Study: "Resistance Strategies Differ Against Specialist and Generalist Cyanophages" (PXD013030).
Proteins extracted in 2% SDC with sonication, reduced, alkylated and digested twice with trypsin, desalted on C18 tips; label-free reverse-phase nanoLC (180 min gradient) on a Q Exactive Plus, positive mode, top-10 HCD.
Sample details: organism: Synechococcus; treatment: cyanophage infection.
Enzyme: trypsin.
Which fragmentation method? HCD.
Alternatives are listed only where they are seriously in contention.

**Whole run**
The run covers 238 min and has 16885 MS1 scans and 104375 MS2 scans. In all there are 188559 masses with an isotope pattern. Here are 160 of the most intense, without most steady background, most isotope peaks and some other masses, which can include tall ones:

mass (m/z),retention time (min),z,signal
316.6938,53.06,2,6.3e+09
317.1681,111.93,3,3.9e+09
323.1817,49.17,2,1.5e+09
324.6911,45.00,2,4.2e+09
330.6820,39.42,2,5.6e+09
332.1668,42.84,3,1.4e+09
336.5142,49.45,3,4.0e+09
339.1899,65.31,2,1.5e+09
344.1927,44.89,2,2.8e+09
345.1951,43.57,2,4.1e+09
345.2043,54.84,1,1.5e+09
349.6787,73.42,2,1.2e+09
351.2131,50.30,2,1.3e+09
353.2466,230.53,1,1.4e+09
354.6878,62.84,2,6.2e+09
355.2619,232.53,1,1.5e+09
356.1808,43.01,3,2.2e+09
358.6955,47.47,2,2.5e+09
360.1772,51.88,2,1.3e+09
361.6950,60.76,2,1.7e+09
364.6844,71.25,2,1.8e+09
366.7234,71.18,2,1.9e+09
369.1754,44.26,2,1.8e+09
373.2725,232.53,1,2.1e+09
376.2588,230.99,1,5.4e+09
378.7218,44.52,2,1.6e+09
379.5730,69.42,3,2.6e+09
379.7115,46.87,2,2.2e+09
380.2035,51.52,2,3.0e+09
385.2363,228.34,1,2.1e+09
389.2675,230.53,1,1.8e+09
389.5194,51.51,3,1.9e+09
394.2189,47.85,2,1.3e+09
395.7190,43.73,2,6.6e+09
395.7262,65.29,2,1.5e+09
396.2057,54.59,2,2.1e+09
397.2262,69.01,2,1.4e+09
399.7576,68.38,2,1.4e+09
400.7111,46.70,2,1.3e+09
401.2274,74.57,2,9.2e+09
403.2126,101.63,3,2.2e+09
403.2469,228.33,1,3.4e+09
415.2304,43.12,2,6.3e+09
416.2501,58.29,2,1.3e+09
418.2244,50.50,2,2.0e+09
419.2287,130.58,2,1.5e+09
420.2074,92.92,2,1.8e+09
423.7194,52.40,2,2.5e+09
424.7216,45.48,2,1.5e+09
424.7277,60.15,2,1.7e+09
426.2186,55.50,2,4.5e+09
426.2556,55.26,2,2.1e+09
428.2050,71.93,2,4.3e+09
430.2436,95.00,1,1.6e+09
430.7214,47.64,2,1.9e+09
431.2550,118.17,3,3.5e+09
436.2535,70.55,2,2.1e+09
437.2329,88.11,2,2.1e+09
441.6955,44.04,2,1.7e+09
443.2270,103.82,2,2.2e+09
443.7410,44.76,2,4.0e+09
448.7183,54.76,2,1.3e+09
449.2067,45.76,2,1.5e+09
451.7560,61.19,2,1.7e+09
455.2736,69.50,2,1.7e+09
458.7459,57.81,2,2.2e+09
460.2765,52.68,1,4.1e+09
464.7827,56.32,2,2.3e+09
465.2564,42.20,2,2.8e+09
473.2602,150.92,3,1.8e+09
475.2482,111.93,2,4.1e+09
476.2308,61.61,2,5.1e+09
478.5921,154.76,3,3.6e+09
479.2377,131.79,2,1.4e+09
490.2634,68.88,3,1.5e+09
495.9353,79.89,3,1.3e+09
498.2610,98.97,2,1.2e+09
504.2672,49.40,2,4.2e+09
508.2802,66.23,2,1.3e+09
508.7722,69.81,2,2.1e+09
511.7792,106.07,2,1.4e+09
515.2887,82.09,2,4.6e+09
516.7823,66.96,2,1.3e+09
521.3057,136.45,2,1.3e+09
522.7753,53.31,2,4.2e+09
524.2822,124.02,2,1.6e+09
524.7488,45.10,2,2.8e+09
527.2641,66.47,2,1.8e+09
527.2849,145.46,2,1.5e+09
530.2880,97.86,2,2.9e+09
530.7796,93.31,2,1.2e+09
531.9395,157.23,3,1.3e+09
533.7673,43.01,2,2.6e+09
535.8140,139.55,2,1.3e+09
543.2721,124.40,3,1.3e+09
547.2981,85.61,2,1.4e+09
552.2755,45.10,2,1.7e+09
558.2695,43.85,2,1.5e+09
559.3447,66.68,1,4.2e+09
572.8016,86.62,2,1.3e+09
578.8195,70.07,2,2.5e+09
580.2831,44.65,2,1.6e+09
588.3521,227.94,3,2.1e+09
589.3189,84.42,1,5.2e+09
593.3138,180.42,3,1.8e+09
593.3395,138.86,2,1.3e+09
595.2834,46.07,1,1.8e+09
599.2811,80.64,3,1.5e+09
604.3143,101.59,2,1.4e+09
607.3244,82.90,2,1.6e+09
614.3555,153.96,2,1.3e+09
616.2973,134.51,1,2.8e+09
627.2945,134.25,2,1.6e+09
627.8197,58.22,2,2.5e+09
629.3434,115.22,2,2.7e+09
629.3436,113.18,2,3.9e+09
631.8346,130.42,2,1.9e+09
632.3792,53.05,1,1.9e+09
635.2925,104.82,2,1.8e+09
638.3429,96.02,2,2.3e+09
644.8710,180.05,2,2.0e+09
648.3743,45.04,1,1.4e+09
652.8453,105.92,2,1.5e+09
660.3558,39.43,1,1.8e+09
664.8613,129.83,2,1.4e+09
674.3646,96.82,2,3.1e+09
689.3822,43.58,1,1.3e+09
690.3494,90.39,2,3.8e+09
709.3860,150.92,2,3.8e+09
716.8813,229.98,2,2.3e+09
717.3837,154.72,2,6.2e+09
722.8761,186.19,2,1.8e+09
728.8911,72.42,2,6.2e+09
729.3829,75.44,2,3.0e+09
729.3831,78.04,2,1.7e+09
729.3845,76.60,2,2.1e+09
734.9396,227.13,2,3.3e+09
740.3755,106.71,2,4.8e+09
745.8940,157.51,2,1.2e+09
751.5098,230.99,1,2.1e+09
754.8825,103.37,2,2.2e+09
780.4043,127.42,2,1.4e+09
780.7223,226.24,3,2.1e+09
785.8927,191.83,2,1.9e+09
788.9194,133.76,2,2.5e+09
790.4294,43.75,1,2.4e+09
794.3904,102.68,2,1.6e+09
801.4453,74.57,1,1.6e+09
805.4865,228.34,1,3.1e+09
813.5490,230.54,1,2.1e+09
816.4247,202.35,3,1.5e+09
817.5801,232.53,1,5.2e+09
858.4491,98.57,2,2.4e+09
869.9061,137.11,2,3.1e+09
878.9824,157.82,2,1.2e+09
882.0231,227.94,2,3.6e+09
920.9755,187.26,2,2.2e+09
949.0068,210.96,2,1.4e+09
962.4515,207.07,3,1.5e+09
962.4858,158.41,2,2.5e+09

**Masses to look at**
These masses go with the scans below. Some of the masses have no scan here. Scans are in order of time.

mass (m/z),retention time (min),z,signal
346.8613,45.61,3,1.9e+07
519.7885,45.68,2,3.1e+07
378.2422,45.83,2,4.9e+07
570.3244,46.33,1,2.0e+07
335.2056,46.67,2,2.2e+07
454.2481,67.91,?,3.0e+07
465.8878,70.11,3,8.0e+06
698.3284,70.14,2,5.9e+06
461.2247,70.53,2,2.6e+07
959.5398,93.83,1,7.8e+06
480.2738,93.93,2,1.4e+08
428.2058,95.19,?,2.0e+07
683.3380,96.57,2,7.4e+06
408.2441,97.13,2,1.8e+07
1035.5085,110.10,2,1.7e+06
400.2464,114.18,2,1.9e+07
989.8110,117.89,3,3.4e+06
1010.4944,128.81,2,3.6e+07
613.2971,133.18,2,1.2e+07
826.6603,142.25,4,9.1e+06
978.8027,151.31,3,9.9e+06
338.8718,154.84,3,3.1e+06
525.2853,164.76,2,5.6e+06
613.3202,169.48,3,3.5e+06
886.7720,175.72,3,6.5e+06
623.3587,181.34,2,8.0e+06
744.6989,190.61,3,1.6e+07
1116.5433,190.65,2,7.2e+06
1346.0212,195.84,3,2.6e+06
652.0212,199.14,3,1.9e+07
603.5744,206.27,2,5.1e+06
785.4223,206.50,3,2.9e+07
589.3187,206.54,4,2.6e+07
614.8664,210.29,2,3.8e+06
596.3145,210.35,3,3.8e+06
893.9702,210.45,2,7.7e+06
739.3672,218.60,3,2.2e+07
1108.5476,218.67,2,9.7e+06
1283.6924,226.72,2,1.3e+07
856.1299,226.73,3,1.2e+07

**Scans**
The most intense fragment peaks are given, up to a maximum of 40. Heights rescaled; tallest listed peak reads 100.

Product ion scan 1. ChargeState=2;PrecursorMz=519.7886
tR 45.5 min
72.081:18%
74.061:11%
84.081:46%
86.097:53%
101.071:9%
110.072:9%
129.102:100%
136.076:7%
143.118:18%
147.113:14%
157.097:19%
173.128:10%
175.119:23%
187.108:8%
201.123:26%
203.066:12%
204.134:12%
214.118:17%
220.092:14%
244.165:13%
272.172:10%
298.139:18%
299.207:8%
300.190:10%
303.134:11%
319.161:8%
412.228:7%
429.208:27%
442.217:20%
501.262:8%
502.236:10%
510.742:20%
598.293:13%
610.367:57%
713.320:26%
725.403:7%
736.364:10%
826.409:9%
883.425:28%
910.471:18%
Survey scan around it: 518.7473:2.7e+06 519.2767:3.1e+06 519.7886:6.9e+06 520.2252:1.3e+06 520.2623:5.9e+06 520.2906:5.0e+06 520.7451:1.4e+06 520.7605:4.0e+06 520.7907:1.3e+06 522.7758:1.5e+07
Fragment assignments:
84.081  imm(K-NH3)
86.097  imm(L/I)
101.071  imm(Q)
175.119  y1
272.172  y2
429.208  b4
610.367  y5
725.403  y6
910.471  y8
Interpretation: KGQDPIQPR (secure)
Further peaks fit a co-eluting peptide: GVGLDGEHQK (2+), giving y1 147.113, b2 157.097, b3 214.118, y3 412.228, y5 598.293, y6 713.320, y7 826.409, y8 883.425

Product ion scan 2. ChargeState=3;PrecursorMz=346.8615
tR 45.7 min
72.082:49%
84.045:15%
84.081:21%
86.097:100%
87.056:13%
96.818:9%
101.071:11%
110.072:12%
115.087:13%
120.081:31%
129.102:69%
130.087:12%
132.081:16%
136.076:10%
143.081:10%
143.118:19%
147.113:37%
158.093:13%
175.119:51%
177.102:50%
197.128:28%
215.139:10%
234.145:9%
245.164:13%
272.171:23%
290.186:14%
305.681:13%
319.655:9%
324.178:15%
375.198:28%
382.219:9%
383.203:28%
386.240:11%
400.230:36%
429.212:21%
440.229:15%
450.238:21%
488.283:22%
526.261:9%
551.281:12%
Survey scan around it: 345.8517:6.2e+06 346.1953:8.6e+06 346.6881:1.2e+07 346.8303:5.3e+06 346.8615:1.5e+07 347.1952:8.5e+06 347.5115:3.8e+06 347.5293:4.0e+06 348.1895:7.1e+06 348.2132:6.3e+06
The same neutral mass as scan 1, at another charge and at about the same time. Recurring here: that scan's b4, y1 and y2.
Fragment assignments:
84.045  imm(Q-NH3)
84.081  imm(K-NH3)
86.097  imm(L/I)
101.071  imm(Q)
158.093  y1-NH3
175.119  y1
272.171  y2
375.198  b7-H2O²⁺
382.219  y3-H2O
383.203  y3-NH3
400.230  y3
429.212  b4
526.261  b5
Interpretation: KGQDPIQPR (secure)

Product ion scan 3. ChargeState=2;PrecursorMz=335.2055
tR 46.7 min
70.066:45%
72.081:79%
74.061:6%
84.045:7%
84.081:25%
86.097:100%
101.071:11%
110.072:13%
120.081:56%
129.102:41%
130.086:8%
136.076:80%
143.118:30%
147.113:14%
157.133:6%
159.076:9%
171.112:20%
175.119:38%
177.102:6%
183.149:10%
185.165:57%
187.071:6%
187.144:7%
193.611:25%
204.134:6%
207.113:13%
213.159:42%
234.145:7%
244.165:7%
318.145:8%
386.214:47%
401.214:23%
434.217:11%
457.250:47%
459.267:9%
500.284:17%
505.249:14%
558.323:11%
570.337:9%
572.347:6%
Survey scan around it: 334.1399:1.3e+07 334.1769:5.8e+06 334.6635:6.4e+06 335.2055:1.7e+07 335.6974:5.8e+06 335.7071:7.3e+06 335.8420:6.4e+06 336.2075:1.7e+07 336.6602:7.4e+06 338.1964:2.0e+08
Fragment assignments:
70.066  imm(P)
72.081  imm(V)
86.097  imm(L/I)
175.119  y1
185.165  a2
193.611  y4²⁺
213.159  b2
386.214  y4
457.250  y5
570.337  y6
Interpretation: VLAPGGR (probable)

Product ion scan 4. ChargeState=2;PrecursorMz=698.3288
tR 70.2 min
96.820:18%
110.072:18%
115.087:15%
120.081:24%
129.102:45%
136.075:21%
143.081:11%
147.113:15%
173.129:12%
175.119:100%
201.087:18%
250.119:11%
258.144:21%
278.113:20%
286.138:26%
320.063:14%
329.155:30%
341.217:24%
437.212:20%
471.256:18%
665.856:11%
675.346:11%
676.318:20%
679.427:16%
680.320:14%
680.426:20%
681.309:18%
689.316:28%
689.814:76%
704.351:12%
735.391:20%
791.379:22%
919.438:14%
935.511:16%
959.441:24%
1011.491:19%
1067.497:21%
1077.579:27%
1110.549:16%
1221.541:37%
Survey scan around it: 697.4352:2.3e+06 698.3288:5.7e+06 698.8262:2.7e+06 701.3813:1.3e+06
Fragment assignments:
120.081  imm(F)
175.119  y1
329.155  b3
437.212  y3
689.316  precursor-H2O²⁺
689.814  precursor-NH3²⁺
959.441  b9
1067.497  y9
1221.541  b11
Interpretation: RGDTAETVEFDR (probable)

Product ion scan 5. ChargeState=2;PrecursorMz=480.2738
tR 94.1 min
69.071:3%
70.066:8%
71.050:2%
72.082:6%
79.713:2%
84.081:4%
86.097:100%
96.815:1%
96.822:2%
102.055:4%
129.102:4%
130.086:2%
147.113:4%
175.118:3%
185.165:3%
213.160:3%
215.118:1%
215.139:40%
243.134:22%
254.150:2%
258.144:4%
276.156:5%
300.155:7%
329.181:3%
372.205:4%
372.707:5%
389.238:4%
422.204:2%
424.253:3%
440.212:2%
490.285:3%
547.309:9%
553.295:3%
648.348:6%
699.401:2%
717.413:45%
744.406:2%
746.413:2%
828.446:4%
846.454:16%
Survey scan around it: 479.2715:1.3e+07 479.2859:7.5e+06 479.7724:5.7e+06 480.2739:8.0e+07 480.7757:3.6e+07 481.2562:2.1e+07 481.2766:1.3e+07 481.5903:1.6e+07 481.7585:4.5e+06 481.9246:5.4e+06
Fragment assignments:
84.081  imm(K-NH3)
86.097  imm(L/I)
102.055  imm(E)
129.102  y1-H2O
130.086  y1-NH3
147.113  y1
215.139  a2
243.134  b2
258.144  y2-H2O
276.156  y2
300.155  b3
329.181  GLGT internal
389.238  y3
490.285  y4
547.309  y5
553.295  b6-H2O
699.401  y7-H2O
717.413  y7
828.446  y8-H2O
846.454  y8
Interpretation: IEGLGTIEK (secure)

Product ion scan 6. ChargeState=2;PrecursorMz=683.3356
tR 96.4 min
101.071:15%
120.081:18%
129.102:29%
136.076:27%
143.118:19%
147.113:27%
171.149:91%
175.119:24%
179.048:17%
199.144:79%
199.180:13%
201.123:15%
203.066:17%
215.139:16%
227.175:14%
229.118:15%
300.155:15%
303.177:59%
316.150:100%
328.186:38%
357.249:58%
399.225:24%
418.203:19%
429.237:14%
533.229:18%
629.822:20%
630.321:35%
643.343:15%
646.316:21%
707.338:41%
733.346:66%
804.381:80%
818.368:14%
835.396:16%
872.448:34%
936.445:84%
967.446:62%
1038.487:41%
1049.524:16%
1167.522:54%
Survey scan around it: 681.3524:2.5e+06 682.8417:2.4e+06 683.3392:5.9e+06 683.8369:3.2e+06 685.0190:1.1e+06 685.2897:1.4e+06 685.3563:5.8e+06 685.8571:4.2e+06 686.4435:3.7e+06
Fragment assignments:
101.071  imm(Q)
136.076  imm(Y)
171.149  a2
175.119  y1
199.144  b2
201.123  SL internal
229.118  VE internal
300.155  VEA internal
303.177  y2
316.150  SLD internal
328.186  b3
399.225  b4
418.203  y3
533.229  y4
646.316  y5
733.346  y6
804.381  y7
967.446  y8
1038.487  y9
1167.522  y10
Interpretation: VVEAYASLDDQR (secure)

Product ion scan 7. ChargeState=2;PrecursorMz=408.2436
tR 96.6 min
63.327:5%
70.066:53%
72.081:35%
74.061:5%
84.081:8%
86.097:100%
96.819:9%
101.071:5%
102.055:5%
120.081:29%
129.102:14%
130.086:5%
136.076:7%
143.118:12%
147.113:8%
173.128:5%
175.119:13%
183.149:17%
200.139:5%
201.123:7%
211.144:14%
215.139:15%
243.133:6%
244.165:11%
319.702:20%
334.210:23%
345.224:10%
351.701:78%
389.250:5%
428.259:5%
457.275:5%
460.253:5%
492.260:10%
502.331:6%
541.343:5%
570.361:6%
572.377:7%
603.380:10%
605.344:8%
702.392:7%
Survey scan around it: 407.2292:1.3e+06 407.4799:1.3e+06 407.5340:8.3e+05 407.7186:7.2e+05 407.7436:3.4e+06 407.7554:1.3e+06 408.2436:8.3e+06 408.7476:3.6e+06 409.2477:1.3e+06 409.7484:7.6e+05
Fragment assignments:
70.066  imm(P)
86.097  imm(L/I)
175.119  y1
183.149  a2
211.144  b2
319.702  y6-CH4SO²⁺
345.224  y3
351.701  y6²⁺
428.259  y4-CH4SO
492.260  y4
541.343  y5-CH4SO
605.344  y5
702.392  y6
Interpretation: IPLM(+15.99)IGR (secure)

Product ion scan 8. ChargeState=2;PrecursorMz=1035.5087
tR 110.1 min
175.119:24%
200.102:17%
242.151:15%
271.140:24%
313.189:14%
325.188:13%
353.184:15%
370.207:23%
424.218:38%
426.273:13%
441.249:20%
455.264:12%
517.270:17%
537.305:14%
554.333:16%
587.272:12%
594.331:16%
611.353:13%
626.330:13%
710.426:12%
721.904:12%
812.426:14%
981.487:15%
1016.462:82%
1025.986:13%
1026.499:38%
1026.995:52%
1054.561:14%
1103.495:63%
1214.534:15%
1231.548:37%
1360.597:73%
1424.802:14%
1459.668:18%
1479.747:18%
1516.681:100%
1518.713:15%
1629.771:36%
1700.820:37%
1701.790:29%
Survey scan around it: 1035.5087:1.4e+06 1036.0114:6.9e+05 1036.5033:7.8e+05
Fragment assignments:
175.119  y1
200.102  b2
242.151  AAV internal
271.140  b3
313.189  AAVA internal
353.184  b4-NH3
370.207  b4
424.218  b5-NH3
441.249  b5
517.270  y5
537.305  b6-NH3
554.333  b6
594.331  b7-NH3
611.353  b7
710.426  b8
1016.462  y10
1026.499  precursor-H2O²⁺
1026.995  precursor-NH3²⁺
1054.561  b11
1103.495  y11
1214.534  y12-NH3
1231.548  y12
1360.597  y13
1459.668  y14
1516.681  y15
1629.771  y16
1700.820  y17
Interpretation: QAAVALGVEQSPSAEDAEAAR (secure)

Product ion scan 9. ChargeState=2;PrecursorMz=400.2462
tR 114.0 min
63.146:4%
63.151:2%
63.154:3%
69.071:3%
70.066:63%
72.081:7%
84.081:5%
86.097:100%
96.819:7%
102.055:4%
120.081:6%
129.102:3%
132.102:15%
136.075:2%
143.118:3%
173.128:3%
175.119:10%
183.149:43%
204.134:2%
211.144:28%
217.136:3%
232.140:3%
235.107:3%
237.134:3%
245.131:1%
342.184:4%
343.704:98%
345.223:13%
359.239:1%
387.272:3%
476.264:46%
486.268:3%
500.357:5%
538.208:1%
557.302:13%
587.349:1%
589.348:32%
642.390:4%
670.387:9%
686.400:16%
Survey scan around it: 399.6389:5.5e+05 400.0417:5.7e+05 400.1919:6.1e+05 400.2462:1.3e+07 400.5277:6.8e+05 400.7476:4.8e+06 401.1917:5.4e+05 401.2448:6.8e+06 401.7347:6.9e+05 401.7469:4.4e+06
Compared with scan 7, this peptide measures about 15.99 Da lighter. The peaks in common include that scan's b2, y1 and y3. Shifted by that mass, divided by the ion's charge: scan 7's y4 to 476.264, y5 to 589.348, y6 to 686.400, y6²⁺ to 343.704.
Fragment assignments:
70.066  imm(P)
86.097  imm(L/I)
175.119  y1
183.149  a2
211.144  b2
217.136  LM-CO internal
232.140  y2
245.131  LM internal
342.184  PLM internal
343.704  y6²⁺
345.223  y3
476.264  y4
589.348  y5
686.400  y6
Interpretation: IPLMIGR (secure)

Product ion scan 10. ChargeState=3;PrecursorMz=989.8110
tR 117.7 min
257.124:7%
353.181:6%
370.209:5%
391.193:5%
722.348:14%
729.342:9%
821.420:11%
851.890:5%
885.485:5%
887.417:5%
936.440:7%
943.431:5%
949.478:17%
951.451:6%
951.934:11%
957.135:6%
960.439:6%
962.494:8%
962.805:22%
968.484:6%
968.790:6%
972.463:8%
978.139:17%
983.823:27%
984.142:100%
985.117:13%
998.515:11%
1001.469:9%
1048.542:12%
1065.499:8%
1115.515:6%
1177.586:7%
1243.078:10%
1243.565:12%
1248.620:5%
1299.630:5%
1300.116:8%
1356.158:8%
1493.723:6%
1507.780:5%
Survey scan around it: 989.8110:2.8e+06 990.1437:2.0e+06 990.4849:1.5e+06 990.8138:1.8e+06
Fragment assignments:
257.124  b2
353.181  b3-NH3
370.209  b3
391.193  y3
722.348  y6
729.342  b13-NH3²⁺
821.420  y7
851.890  b16-NH3²⁺
887.417  b17-NH3²⁺
943.431  y18-H2O²⁺
949.478  y8
951.451  b18-H2O²⁺
951.934  b18-NH3²⁺
960.439  b18²⁺
968.484  precursor-CH4SO³⁺
983.823  precursor-H2O³⁺
984.142  precursor-NH3³⁺
1001.469  b19-NH3²⁺
1048.542  y9
1065.499  b20-NH3²⁺
1177.586  y10
1243.078  y23²⁺
1248.620  y11
1299.630  y24²⁺
1356.158  y25²⁺
1493.723  y14
Interpretation: QQLINTHQTHGTDTGSAEVQVAM(+15.99)LSER (probable)

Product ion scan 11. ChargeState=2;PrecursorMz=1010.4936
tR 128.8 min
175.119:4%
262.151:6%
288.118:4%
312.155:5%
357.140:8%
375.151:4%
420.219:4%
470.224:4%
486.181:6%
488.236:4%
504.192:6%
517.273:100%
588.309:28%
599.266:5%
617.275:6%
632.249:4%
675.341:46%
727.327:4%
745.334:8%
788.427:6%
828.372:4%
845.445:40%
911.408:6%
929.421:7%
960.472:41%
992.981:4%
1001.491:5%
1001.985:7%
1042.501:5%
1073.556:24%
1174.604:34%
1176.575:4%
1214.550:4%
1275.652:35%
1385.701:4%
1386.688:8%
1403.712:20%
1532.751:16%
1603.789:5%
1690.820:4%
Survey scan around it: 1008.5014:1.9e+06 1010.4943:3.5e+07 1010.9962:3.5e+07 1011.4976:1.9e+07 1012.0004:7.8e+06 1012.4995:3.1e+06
Fragment assignments:
175.119  y1
262.151  y2
288.118  ESA internal
312.155  b3-H2O
375.151  SESA internal
420.219  y4
470.224  b5-H2O
488.236  b5
517.273  y5
588.309  y6
599.266  b6-H2O
617.275  b6
675.341  y7
727.327  b7-H2O
745.334  b7
788.427  y8
828.372  b8-H2O
845.445  y9
929.421  b9-H2O
960.472  y10
1001.491  precursor-H2O²⁺
1001.985  precursor-NH3²⁺
1042.501  b10-H2O
1073.556  y11
1174.604  y12
1214.550  b12-H2O
1275.652  y13
1385.701  y14-H2O
1386.688  y14-NH3
1403.712  y14
1532.751  y15
1603.789  y16
1690.820  y17
Interpretation: ISESAEQTTLDGLSAPGTSR (secure)

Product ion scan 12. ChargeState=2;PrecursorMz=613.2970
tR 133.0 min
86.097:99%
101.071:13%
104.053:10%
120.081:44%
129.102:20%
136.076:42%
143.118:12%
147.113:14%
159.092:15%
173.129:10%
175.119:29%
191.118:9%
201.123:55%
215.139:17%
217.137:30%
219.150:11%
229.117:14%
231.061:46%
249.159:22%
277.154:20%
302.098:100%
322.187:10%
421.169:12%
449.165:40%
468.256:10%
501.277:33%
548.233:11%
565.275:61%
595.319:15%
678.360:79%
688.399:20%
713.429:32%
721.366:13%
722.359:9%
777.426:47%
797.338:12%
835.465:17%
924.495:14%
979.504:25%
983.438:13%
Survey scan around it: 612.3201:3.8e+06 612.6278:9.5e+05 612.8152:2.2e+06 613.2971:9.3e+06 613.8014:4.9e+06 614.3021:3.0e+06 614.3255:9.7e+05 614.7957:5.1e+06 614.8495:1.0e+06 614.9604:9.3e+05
Fragment assignments:
86.097  imm(L/I)
104.053  imm(M)
120.081  imm(F)
175.119  y1
231.061  b2
302.098  b3
421.169  a4
449.165  b4
501.277  y5-CH4SO
548.233  b5
565.275  y5
678.360  y6
713.429  y7-CH4SO
777.426  y7
924.495  y8
Interpretation: DDAFVLGM(+15.99)VSR (secure)

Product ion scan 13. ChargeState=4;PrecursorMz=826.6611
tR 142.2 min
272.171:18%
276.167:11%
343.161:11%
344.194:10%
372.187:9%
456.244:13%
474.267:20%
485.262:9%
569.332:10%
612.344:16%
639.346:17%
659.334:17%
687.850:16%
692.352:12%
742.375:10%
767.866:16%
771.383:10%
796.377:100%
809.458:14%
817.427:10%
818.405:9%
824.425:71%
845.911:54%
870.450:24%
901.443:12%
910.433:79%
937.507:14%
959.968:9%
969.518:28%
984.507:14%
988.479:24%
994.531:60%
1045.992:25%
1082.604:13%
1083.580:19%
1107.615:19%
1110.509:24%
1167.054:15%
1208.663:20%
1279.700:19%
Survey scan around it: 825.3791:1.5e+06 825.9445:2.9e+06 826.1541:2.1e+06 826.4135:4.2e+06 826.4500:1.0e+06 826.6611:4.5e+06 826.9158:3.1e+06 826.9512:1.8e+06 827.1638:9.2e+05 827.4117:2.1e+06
Fragment assignments:
276.167  y2
687.850  y13²⁺
692.352  b13²⁺
767.866  y14²⁺
771.383  b7
796.377  y15²⁺
845.911  y16²⁺
870.450  b8
910.433  y17²⁺
959.968  y18²⁺
969.518  b9
988.479  y19²⁺
1045.992  y20²⁺
1082.604  b10
1110.509  y21²⁺
1167.054  y22²⁺
Interpretation: KMPQTGQVVLEDGVEVGC(+57.02)GSTIDRPSVGETR with an M+2 precursor (secure)

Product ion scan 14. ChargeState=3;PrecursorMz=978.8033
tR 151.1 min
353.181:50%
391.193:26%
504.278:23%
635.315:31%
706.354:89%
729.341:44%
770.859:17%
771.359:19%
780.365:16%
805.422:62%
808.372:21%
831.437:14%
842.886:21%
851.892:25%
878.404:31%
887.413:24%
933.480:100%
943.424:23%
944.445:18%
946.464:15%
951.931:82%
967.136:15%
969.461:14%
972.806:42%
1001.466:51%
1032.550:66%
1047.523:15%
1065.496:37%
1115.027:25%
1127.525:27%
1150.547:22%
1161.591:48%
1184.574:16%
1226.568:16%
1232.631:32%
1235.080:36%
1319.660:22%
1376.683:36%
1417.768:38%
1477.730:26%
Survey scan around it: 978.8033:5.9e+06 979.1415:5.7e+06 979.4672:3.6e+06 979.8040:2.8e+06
Fragment assignments:
353.181  b3
391.193  y3
504.278  y4
635.315  y5
706.354  y6
729.341  b13²⁺
770.859  b14-H2O²⁺
771.359  b14-H2O²⁺ 13C
805.422  y7
808.372  b15²⁺
842.886  b16-H2O²⁺
851.892  b16²⁺
878.404  b17-H2O²⁺
887.413  b17²⁺
933.480  y8
943.424  b18-NH3²⁺
944.445  y18²⁺
946.464  b8
951.931  b18²⁺
972.806  precursor-H2O³⁺
1001.466  b19²⁺
1032.550  y9
1047.523  b9
1065.496  b20²⁺
1115.027  b21²⁺
1127.525  y21²⁺
1150.547  b22²⁺
1161.591  y10
1184.574  b10
1226.568  y23-NH3²⁺
1232.631  y11
1235.080  y23²⁺
1319.660  y12
1376.683  y13
1477.730  y14
Interpretation: (-17.03)-QQLINTHQTHGTDTGSAEVQVAMLSER (secure)

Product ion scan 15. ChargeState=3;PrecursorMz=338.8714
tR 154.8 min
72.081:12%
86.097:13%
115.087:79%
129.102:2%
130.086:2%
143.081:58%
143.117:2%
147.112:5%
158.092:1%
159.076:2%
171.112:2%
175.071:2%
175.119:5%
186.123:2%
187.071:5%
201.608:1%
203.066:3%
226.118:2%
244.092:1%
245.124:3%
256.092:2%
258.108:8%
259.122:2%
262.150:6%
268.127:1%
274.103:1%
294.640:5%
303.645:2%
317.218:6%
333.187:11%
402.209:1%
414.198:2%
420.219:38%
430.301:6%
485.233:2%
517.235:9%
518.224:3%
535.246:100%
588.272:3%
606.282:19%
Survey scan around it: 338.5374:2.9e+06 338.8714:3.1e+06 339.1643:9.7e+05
Fragment assignments:
72.081  imm(V)
86.097  imm(L/I)
129.102  y1-H2O
130.086  y1-NH3
147.112  y1
244.092  b3
317.218  y3
414.198  b5
430.301  y4
485.233  b6
Interpretation: AGDLGAVLGLK with an M+1 precursor (probable)

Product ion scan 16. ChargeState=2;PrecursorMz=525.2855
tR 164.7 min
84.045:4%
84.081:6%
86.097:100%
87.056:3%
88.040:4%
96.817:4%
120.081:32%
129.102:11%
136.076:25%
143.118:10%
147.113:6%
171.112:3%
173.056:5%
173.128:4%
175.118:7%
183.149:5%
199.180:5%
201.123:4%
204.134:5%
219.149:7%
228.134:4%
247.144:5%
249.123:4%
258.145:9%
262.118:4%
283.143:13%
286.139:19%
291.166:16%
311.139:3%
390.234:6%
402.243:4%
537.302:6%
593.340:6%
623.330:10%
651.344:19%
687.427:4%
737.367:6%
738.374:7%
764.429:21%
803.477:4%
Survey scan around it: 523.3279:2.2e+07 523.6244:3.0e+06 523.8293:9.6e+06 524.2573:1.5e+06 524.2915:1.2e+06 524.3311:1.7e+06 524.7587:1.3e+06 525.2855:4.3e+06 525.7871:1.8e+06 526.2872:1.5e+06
Fragment assignments:
84.081  imm(K-NH3)
86.097  imm(L/I)
87.056  imm(N)
88.040  a1
120.081  imm(F)
129.102  y1-H2O
143.118  GL-CO internal
147.113  y1
171.112  GL internal
173.056  b2
204.134  y2
219.149  FV-CO internal
228.134  LN internal
247.144  FV internal
258.145  a3
262.118  NF internal
286.139  b3
291.166  y3
390.234  y4
537.302  y5
651.344  y6
764.429  y7
Interpretation: DGLLNFVSGK (secure)

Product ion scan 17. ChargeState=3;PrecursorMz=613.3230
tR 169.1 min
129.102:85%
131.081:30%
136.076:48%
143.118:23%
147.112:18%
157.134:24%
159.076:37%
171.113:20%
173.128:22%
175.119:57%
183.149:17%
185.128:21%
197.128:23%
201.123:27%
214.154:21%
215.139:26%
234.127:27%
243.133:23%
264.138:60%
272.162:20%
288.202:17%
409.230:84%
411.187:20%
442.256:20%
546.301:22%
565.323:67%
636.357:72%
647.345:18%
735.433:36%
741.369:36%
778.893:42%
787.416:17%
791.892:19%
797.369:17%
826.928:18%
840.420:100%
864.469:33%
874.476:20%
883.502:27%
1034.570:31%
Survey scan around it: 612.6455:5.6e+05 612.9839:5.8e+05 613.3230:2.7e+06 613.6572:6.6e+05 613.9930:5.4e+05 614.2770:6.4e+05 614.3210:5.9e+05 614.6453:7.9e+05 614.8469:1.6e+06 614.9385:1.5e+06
Fragment assignments:
131.081  a2
159.076  b2
175.119  y1
272.162  b3
409.230  y3
565.323  y5
636.357  y6
735.433  y7
864.469  y8
1034.570  y10
Interpretation: SALENAAFGLEVAGVPHR (secure)

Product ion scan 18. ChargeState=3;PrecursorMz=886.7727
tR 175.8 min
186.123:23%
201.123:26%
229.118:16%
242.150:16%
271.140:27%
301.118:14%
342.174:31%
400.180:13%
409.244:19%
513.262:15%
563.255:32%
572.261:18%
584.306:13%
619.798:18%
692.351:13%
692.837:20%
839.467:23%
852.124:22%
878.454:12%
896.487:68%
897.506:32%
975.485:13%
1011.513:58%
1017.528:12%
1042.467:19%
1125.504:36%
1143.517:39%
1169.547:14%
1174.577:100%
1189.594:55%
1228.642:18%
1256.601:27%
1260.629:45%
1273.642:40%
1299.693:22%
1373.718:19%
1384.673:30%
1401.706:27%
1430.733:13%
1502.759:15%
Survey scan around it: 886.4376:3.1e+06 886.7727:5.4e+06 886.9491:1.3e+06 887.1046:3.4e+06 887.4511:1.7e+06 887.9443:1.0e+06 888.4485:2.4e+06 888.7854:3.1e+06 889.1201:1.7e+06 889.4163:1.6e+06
Fragment assignments:
186.123  GK internal
201.123  a2
229.118  b2
242.150  IQ internal
409.244  y3
563.255  b11-H2O²⁺
572.261  b11²⁺
619.798  b12-H2O²⁺
692.351  y12-H2O²⁺
692.837  b13²⁺
839.467  y7
896.487  y8
1011.513  y9
1042.467  b10
1125.504  b11-H2O
1143.517  b11
1174.577  y10
1256.601  b12
1273.642  y11
1401.706  y12
Interpretation: DLGKPEGSEETIQVYDGPYGLYVK with an M+1 precursor (probable)

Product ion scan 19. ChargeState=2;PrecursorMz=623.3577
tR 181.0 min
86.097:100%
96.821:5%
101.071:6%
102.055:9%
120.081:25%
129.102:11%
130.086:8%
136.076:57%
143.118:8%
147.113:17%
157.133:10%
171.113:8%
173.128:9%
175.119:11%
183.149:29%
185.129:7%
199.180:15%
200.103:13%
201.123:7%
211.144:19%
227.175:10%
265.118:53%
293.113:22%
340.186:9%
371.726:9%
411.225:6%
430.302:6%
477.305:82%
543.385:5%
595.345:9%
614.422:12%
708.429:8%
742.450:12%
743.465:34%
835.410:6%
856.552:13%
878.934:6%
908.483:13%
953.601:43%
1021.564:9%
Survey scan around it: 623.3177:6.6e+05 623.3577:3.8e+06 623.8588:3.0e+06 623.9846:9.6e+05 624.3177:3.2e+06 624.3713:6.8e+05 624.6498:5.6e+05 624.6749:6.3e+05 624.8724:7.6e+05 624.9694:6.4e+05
Fragment assignments:
86.097  imm(L/I)
102.055  imm(E)
129.102  y1-H2O
130.086  y1-NH3
136.076  imm(Y)
147.113  y1
157.133  AI-CO internal
183.149  PL-CO internal
185.129  AI internal
211.144  PL internal
265.118  a2
293.113  b2
340.186  EPL internal
411.225  PLEA internal
430.302  y4
477.305  y9²⁺
543.385  y5
595.345  PLEAIA internal
614.422  y6
743.465  y7
856.552  y8
953.601  y9
Interpretation: YEPLEAIALVK (secure)

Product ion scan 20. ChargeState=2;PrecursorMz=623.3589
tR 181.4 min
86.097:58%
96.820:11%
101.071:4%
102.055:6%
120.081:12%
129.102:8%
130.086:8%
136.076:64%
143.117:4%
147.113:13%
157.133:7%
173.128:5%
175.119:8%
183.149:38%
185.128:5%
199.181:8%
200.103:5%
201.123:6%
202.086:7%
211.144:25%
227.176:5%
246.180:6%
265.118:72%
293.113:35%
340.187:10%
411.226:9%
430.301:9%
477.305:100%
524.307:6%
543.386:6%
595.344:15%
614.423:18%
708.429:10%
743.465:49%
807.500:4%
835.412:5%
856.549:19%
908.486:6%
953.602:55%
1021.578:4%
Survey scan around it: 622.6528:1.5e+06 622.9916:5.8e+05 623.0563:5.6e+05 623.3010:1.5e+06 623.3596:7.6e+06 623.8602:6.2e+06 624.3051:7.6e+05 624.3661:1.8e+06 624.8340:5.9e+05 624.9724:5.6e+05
Same precursor as scan 19 and at about the same time. Shared peaks include that scan's y1, y4, y5, y6, y7, y8, y9 and y9²⁺.
Fragment assignments:
86.097  imm(L/I)
102.055  imm(E)
129.102  y1-H2O
130.086  y1-NH3
136.076  imm(Y)
147.113  y1
157.133  AI-CO internal
183.149  PL-CO internal
185.128  AI internal
211.144  PL internal
246.180  y2
265.118  a2
293.113  b2
340.187  EPL internal
411.226  PLEA internal
430.301  y4
477.305  y9²⁺
524.307  PLEAI internal
543.386  y5
595.344  PLEAIA internal
614.423  y6
743.465  y7
856.549  y8
953.602  y9
Interpretation: YEPLEAIALVK (secure)

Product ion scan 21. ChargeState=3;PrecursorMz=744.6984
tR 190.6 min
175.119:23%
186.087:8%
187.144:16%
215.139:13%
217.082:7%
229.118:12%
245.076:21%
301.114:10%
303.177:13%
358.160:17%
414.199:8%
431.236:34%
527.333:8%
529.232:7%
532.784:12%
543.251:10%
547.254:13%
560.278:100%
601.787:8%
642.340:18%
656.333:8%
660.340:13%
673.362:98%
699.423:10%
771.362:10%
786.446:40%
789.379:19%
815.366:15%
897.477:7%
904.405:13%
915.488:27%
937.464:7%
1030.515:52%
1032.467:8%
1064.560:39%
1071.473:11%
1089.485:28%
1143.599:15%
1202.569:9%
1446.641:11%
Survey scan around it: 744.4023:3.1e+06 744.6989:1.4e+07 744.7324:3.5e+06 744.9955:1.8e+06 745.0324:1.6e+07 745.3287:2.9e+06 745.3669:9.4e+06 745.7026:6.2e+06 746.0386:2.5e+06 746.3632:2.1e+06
Fragment assignments:
175.119  y1
186.087  GQ internal
187.144  a2
215.139  b2
217.082  ED-CO internal
229.118  LD internal
245.076  ED internal
301.114  DGQ internal
303.177  y2
358.160  LED internal
414.199  DGQL internal
431.236  y3
543.251  y4-NH3
547.254  b5
560.278  y4
656.333  y5-NH3
660.340  b6
673.362  y5
786.446  y6
789.379  b7
897.477  y7-H2O
904.405  b8
915.488  y7
1030.515  y8
1071.473  b10-H2O
1089.485  b10
1143.599  y9
1202.569  b11
1446.641  b13
Interpretation: TLGQM(+15.99)LEDGQLDELIEQQR (secure)

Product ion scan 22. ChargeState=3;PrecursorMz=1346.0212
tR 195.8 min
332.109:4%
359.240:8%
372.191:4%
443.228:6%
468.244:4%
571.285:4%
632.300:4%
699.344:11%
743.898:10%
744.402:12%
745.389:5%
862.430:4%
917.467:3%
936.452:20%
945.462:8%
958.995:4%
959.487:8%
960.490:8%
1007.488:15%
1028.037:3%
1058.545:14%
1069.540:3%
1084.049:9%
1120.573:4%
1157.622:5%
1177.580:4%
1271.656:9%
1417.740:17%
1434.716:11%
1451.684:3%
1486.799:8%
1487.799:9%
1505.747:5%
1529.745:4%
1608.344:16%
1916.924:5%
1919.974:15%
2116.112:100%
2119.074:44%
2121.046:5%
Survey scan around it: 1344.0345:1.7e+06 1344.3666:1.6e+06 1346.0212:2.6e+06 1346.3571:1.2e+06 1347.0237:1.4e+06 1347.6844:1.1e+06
Fragment assignments: -
Interpretation: no confident match

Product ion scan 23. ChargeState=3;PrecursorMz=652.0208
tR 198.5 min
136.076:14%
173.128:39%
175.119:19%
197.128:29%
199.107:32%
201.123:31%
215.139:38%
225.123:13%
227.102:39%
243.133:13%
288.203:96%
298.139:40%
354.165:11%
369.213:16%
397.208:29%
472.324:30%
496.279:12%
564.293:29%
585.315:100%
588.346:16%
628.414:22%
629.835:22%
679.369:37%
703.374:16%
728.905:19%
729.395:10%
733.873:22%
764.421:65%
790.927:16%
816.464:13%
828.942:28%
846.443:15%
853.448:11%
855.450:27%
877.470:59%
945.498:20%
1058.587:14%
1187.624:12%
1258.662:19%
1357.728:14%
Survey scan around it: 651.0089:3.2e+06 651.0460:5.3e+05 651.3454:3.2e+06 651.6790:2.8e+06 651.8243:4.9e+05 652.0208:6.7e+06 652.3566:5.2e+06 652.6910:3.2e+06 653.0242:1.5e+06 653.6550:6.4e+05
Fragment assignments:
173.128  a2
175.119  y1
199.107  TP internal
201.123  b2
215.139  EL-CO internal
225.123  EL-H2O internal
227.102  PE internal
243.133  EL internal
288.203  y2
298.139  PEA internal
397.208  PEAV internal
496.279  PEAVV internal
585.315  y10-H2O²⁺
588.346  y5
629.835  y11²⁺
679.369  y12²⁺
703.374  y6
728.905  y13²⁺
764.421  y14²⁺
816.464  y7
828.942  y15²⁺
877.470  y16²⁺
945.498  y8
1058.587  y9
1187.624  y10
1258.662  y11
1357.728  y12
Interpretation: VTPEAVVAELEIDKGDLR (secure)

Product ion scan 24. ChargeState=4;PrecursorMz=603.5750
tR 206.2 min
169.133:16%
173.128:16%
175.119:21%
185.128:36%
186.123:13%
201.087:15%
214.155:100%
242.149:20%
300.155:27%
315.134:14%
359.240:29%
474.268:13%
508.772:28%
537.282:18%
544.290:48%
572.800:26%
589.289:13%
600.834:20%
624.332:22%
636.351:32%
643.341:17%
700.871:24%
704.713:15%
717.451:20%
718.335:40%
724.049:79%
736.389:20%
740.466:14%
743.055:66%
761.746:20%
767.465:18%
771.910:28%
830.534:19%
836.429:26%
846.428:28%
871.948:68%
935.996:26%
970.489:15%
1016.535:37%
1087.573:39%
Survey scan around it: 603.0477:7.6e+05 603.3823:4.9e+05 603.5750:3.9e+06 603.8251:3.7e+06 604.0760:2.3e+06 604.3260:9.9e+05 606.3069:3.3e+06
Fragment assignments:
175.119  y1
185.128  b2
201.087  AE internal
242.149  IAG internal
300.155  b3
359.240  y3
474.268  y4
508.772  y9²⁺
544.290  y10²⁺
589.289  y5
600.834  y11²⁺
636.351  y12²⁺
643.341  y18³⁺
700.871  y13²⁺
704.713  y20³⁺
718.335  y6
736.389  y14²⁺
743.055  y21³⁺
771.910  y15²⁺
836.429  y16²⁺
846.428  y7
871.948  y17²⁺
1016.535  y9
1087.573  y10
Interpretation: ALDAIK(+57.02)AEAAEAIAGLKEDDAIR (uncertain); or ALD(+57.02)AIKAEAAEAIAGLKEDDAIR (outside chance)
Positional isomers that this scan does not fully resolve.

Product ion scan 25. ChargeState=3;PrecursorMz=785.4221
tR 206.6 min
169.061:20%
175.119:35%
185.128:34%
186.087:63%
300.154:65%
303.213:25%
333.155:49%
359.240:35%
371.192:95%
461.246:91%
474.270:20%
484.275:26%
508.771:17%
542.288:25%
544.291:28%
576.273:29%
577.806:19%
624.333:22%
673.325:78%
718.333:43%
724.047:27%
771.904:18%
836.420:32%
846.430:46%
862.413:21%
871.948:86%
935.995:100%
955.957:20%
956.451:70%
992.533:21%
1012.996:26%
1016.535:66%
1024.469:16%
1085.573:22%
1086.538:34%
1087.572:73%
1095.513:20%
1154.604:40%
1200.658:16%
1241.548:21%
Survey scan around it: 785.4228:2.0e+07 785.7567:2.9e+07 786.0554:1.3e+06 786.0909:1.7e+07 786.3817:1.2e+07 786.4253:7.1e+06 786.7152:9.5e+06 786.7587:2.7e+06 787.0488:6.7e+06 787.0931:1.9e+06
Fragment assignments:
175.119  y1
185.128  b2
300.154  b3
359.240  y3
371.192  b4
474.270  y4
484.275  b5
508.771  y9²⁺
542.288  b11²⁺
544.291  y10²⁺
577.806  b12²⁺
718.333  y6
724.047  y21³⁺
771.904  y15²⁺
846.430  y7
871.948  y17²⁺
935.995  y18²⁺
992.533  y19²⁺
1016.535  y9
1085.573  y21²⁺
1087.572  y10
1154.604  b12
1200.658  y11
Interpretation: ALDAIKAEAAEAIAGLKEDDAIR (secure)

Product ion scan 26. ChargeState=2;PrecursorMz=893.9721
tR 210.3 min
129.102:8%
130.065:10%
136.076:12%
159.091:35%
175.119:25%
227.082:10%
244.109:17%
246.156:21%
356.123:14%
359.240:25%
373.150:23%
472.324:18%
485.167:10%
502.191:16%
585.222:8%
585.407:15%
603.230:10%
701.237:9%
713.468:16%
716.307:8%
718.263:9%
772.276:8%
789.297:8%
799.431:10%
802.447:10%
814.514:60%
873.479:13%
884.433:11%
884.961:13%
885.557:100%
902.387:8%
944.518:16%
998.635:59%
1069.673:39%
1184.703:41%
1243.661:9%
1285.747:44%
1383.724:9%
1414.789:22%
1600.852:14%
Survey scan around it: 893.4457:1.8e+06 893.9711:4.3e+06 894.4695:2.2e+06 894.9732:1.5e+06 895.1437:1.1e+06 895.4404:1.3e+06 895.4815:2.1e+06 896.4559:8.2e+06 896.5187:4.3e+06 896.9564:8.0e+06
Fragment assignments:
159.091  imm(W)
175.119  y1
244.109  b2
246.156  y2
359.240  y3
373.150  b3
472.324  y4
502.191  b4
585.407  y5
713.468  y6
718.263  b6
789.297  b7
814.514  y7
884.961  precursor-H2O²⁺
885.557  y8
902.387  b8
998.635  y9
1069.673  y10
1184.703  y11
1285.747  y12
1414.789  y13
1600.852  y15
Interpretation: WGEETDALATQLLLAR (secure)

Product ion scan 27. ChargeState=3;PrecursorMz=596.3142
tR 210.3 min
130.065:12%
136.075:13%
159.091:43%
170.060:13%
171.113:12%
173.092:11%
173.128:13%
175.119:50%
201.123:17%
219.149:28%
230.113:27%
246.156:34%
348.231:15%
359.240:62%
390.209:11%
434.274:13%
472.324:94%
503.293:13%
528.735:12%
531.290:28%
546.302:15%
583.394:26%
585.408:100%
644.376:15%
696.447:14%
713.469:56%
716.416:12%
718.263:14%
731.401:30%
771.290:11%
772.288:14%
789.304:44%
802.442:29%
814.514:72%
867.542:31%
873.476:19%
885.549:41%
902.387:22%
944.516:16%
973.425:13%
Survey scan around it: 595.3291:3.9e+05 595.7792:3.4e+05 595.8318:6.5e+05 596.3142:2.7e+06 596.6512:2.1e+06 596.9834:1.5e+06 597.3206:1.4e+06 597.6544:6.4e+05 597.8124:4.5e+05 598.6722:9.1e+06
Same neutral mass as scan 26, in a different charge state and at about the same time. Shared peaks include that scan's y1, y2, y3, y4, y5, y6, y7 and y8.
Fragment assignments:
159.091  imm(W)
173.092  AT internal
175.119  y1
230.113  TQ internal
246.156  y2
359.240  y3
434.274  y8-H2O²⁺
472.324  y4
585.408  y5
713.469  y6
718.263  b6
771.290  b7-H2O
789.304  b7
814.514  y7
867.542  y8-H2O
885.549  y8
902.387  b8
973.425  b9
Interpretation: WGEETDALATQLLLAR (secure)

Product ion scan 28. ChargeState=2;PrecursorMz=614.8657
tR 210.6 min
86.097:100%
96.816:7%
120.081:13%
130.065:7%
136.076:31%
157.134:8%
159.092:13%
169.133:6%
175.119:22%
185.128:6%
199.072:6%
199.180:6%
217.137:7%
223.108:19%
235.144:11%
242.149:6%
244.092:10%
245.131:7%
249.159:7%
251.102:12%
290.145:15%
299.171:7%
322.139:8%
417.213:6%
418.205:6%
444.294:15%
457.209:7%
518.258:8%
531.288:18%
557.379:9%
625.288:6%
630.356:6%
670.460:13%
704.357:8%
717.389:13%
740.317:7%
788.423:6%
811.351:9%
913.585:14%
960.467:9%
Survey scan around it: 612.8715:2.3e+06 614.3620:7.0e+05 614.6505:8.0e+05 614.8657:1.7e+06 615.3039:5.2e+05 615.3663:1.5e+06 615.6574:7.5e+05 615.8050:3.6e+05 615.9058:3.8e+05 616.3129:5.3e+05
Fragment assignments:
86.097  imm(L/I)
175.119  y1
199.072  b2-H2O
444.294  y4
557.379  y5
670.460  y6
913.585  y9
Interpretation: ESVGSVLLGVLR (probable)

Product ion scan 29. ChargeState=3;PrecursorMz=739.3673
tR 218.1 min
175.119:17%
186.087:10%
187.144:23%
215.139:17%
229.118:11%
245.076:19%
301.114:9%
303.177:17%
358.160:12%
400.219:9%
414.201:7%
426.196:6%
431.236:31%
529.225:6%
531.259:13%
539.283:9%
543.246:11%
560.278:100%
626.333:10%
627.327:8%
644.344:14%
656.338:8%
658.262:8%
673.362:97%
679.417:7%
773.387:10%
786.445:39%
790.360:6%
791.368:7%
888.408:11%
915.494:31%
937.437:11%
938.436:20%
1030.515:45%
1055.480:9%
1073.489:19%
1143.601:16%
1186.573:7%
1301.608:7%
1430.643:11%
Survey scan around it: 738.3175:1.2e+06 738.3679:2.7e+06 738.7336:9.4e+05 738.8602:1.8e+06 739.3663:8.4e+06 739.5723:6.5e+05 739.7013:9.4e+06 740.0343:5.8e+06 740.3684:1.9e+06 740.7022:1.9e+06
Compared with scan 21, this peptide measures about 15.99 Da lighter. The peaks in common include scan 21's y2, y3, y4, y5, y6, y7, y8 and y9. Shifted by that mass: scan 21's b5 to 531.259, b6 to 644.344, b7 to 773.387, b8 to 888.408, b10 to 1073.489.
Fragment assignments:
175.119  y1
186.087  GQ internal
187.144  a2
215.139  b2
229.118  LD internal
245.076  ED internal
301.114  DGQ internal
303.177  y2
358.160  LED internal
400.219  b4
414.201  DGQL internal
431.236  y3
531.259  b5
543.246  y4-NH3
560.278  y4
626.333  b6-H2O
644.344  b6
656.338  y5-NH3
673.362  y5
773.387  b7
786.445  y6
888.408  b8
915.494  y7
1030.515  y8
1055.480  b10-H2O
1073.489  b10
1143.601  y9
1186.573  b11
1301.608  b12
1430.643  b13
Interpretation: TLGQMLEDGQLDELIEQQR (secure)

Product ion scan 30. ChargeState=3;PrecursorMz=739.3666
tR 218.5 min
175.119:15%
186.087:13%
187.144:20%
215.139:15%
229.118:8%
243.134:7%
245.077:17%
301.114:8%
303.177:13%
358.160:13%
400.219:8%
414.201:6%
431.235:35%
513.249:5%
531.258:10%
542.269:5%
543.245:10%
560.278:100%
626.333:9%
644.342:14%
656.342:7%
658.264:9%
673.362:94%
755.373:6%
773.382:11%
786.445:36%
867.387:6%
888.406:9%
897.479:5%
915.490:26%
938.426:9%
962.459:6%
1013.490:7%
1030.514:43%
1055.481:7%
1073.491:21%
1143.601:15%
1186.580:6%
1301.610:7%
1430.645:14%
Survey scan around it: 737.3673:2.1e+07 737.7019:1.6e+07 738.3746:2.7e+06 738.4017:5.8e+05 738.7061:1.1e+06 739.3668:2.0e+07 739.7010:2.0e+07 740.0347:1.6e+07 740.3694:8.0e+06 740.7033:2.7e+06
Same precursor as scan 29 and at about the same time. Shared peaks include that scan's y2, y3, y4, y5, y6, y7, y8 and y9.
Fragment assignments:
175.119  y1
186.087  GQ internal
187.144  a2
215.139  b2
229.118  LD internal
243.134  LE internal
245.077  ED internal
301.114  DGQ internal
303.177  y2
358.160  LED internal
400.219  b4
414.201  DGQL internal
431.235  y3
513.249  b5-H2O
531.258  b5
542.269  y4-H2O
560.278  y4
626.333  b6-H2O
644.342  b6
673.362  y5
755.373  b7-H2O
773.382  b7
786.445  y6
888.406  b8
897.479  y7-H2O
915.490  y7
1013.490  y8-NH3
1030.514  y8
1055.481  b10-H2O
1073.491  b10
1143.601  y9
1186.580  b11
1301.610  b12
1430.645  b13
Interpretation: TLGQMLEDGQLDELIEQQR (secure)

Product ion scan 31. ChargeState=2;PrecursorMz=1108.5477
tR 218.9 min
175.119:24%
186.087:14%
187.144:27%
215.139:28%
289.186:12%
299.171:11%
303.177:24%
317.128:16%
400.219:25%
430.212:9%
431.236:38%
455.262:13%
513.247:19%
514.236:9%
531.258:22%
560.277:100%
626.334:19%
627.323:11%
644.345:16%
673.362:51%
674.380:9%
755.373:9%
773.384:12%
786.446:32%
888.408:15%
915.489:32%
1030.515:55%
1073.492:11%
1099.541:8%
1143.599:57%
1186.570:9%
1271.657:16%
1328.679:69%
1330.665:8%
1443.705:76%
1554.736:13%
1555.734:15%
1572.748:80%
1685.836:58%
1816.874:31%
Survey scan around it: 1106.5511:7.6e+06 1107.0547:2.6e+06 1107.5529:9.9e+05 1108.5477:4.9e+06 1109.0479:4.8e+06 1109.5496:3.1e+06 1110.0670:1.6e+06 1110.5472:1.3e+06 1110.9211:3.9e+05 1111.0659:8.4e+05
Same neutral mass as scan 29, in a different charge state. Shared peaks include that scan's y2, y3, y4, y5, y6, y7, y8 and y9.
Fragment assignments:
175.119  y1
186.087  GQ internal
187.144  a2
215.139  b2
299.171  LGQ internal
303.177  y2
317.128  GQM internal
400.219  b4
430.212  LGQM internal
431.236  y3
513.247  b5-H2O
514.236  b5-NH3
531.258  b5
560.277  y4
626.334  b6-H2O
644.345  b6
673.362  y5
755.373  b7-H2O
773.384  b7
786.446  y6
888.408  b8
915.489  y7
1030.515  y8
1073.492  b10
1099.541  precursor-H2O²⁺
1143.599  y9
1186.570  b11
1271.657  y10
1328.679  y11
1443.705  y12
1554.736  y13-H2O
1555.734  y13-NH3
1572.748  y13
1685.836  y14
1816.874  y15
Interpretation: TLGQMLEDGQLDELIEQQR (secure)

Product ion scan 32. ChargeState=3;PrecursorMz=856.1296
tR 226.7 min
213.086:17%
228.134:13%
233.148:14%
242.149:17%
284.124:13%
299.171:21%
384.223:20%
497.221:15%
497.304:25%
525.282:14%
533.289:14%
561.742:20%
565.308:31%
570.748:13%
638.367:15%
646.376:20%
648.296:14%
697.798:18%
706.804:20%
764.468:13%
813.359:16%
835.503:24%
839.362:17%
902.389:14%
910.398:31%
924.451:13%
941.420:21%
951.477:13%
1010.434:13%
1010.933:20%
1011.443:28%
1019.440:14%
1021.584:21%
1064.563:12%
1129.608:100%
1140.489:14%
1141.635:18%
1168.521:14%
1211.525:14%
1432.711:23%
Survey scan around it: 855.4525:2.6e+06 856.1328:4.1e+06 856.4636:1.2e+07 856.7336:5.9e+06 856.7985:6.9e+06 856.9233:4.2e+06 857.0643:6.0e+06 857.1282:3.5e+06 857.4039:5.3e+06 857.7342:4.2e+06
Fragment assignments:
242.149  GIA internal
284.124  PDA internal
384.223  b4
497.304  b5
525.282  PGIAW internal
533.289  y5
565.308  y11²⁺
638.367  PGIAWI internal
646.376  y6
764.468  b8
835.503  b9
1021.584  b10
1129.608  y11
1432.711  y14
Interpretation: AALQLPGIAWISSEPDATVLTDVAK (probable)
Further peaks fit a co-eluting peptide: SNHGLSGDAATEANSYIDYAINALT (3+), giving y2 233.148, b9 839.362, b10 910.398, b11 1011.443, b12 1140.489, b13 1211.525

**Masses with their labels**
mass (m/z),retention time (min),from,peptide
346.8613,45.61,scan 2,KGQDPIQPR
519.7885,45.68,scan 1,KGQDPIQPR
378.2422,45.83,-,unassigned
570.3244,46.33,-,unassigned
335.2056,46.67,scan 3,VLAPGGR
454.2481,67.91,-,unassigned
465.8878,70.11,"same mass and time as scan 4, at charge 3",RGDTAETVEFDR
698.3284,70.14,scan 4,RGDTAETVEFDR
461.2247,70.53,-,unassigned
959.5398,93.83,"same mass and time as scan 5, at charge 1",IEGLGTIEK
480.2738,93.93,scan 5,IEGLGTIEK
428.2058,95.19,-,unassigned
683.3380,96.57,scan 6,VVEAYASLDDQR
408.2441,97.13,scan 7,IPLM(+15.99)IGR
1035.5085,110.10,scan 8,QAAVALGVEQSPSAEDAEAAR
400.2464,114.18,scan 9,IPLMIGR
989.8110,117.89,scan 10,QQLINTHQTHGTDTGSAEVQVAM(+15.99)LSER
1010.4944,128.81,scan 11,ISESAEQTTLDGLSAPGTSR
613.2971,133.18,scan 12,DDAFVLGM(+15.99)VSR
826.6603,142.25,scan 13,KMPQTGQVVLEDGVEVGC(+57.02)GSTIDRPSVGETR with an M+2 precursor
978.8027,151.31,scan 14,(-17.03)-QQLINTHQTHGTDTGSAEVQVAMLSER
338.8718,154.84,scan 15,AGDLGAVLGLK with an M+1 precursor
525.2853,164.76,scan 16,DGLLNFVSGK
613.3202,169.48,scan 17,SALENAAFGLEVAGVPHR
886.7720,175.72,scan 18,DLGKPEGSEETIQVYDGPYGLYVK with an M+1 precursor
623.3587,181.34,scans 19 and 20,YEPLEAIALVK
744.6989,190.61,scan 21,TLGQM(+15.99)LEDGQLDELIEQQR
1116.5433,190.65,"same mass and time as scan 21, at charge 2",TLGQM(+15.99)LEDGQLDELIEQQR
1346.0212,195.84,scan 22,unassigned
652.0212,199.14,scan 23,VTPEAVVAELEIDKGDLR
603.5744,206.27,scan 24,ALDAIK(+57.02)AEAAEAIAGLKEDDAIR (uncertain)
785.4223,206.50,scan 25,ALDAIKAEAAEAIAGLKEDDAIR
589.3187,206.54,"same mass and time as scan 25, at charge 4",ALDAIKAEAAEAIAGLKEDDAIR
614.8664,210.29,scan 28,ESVGSVLLGVLR
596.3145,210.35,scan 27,WGEETDALATQLLLAR
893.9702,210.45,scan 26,WGEETDALATQLLLAR
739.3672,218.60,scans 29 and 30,TLGQMLEDGQLDELIEQQR
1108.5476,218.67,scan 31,TLGQMLEDGQLDELIEQQR
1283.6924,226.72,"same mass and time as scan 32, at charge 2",AALQLPGIAWISSEPDATVLTDVAK
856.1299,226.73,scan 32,AALQLPGIAWISSEPDATVLTDVAK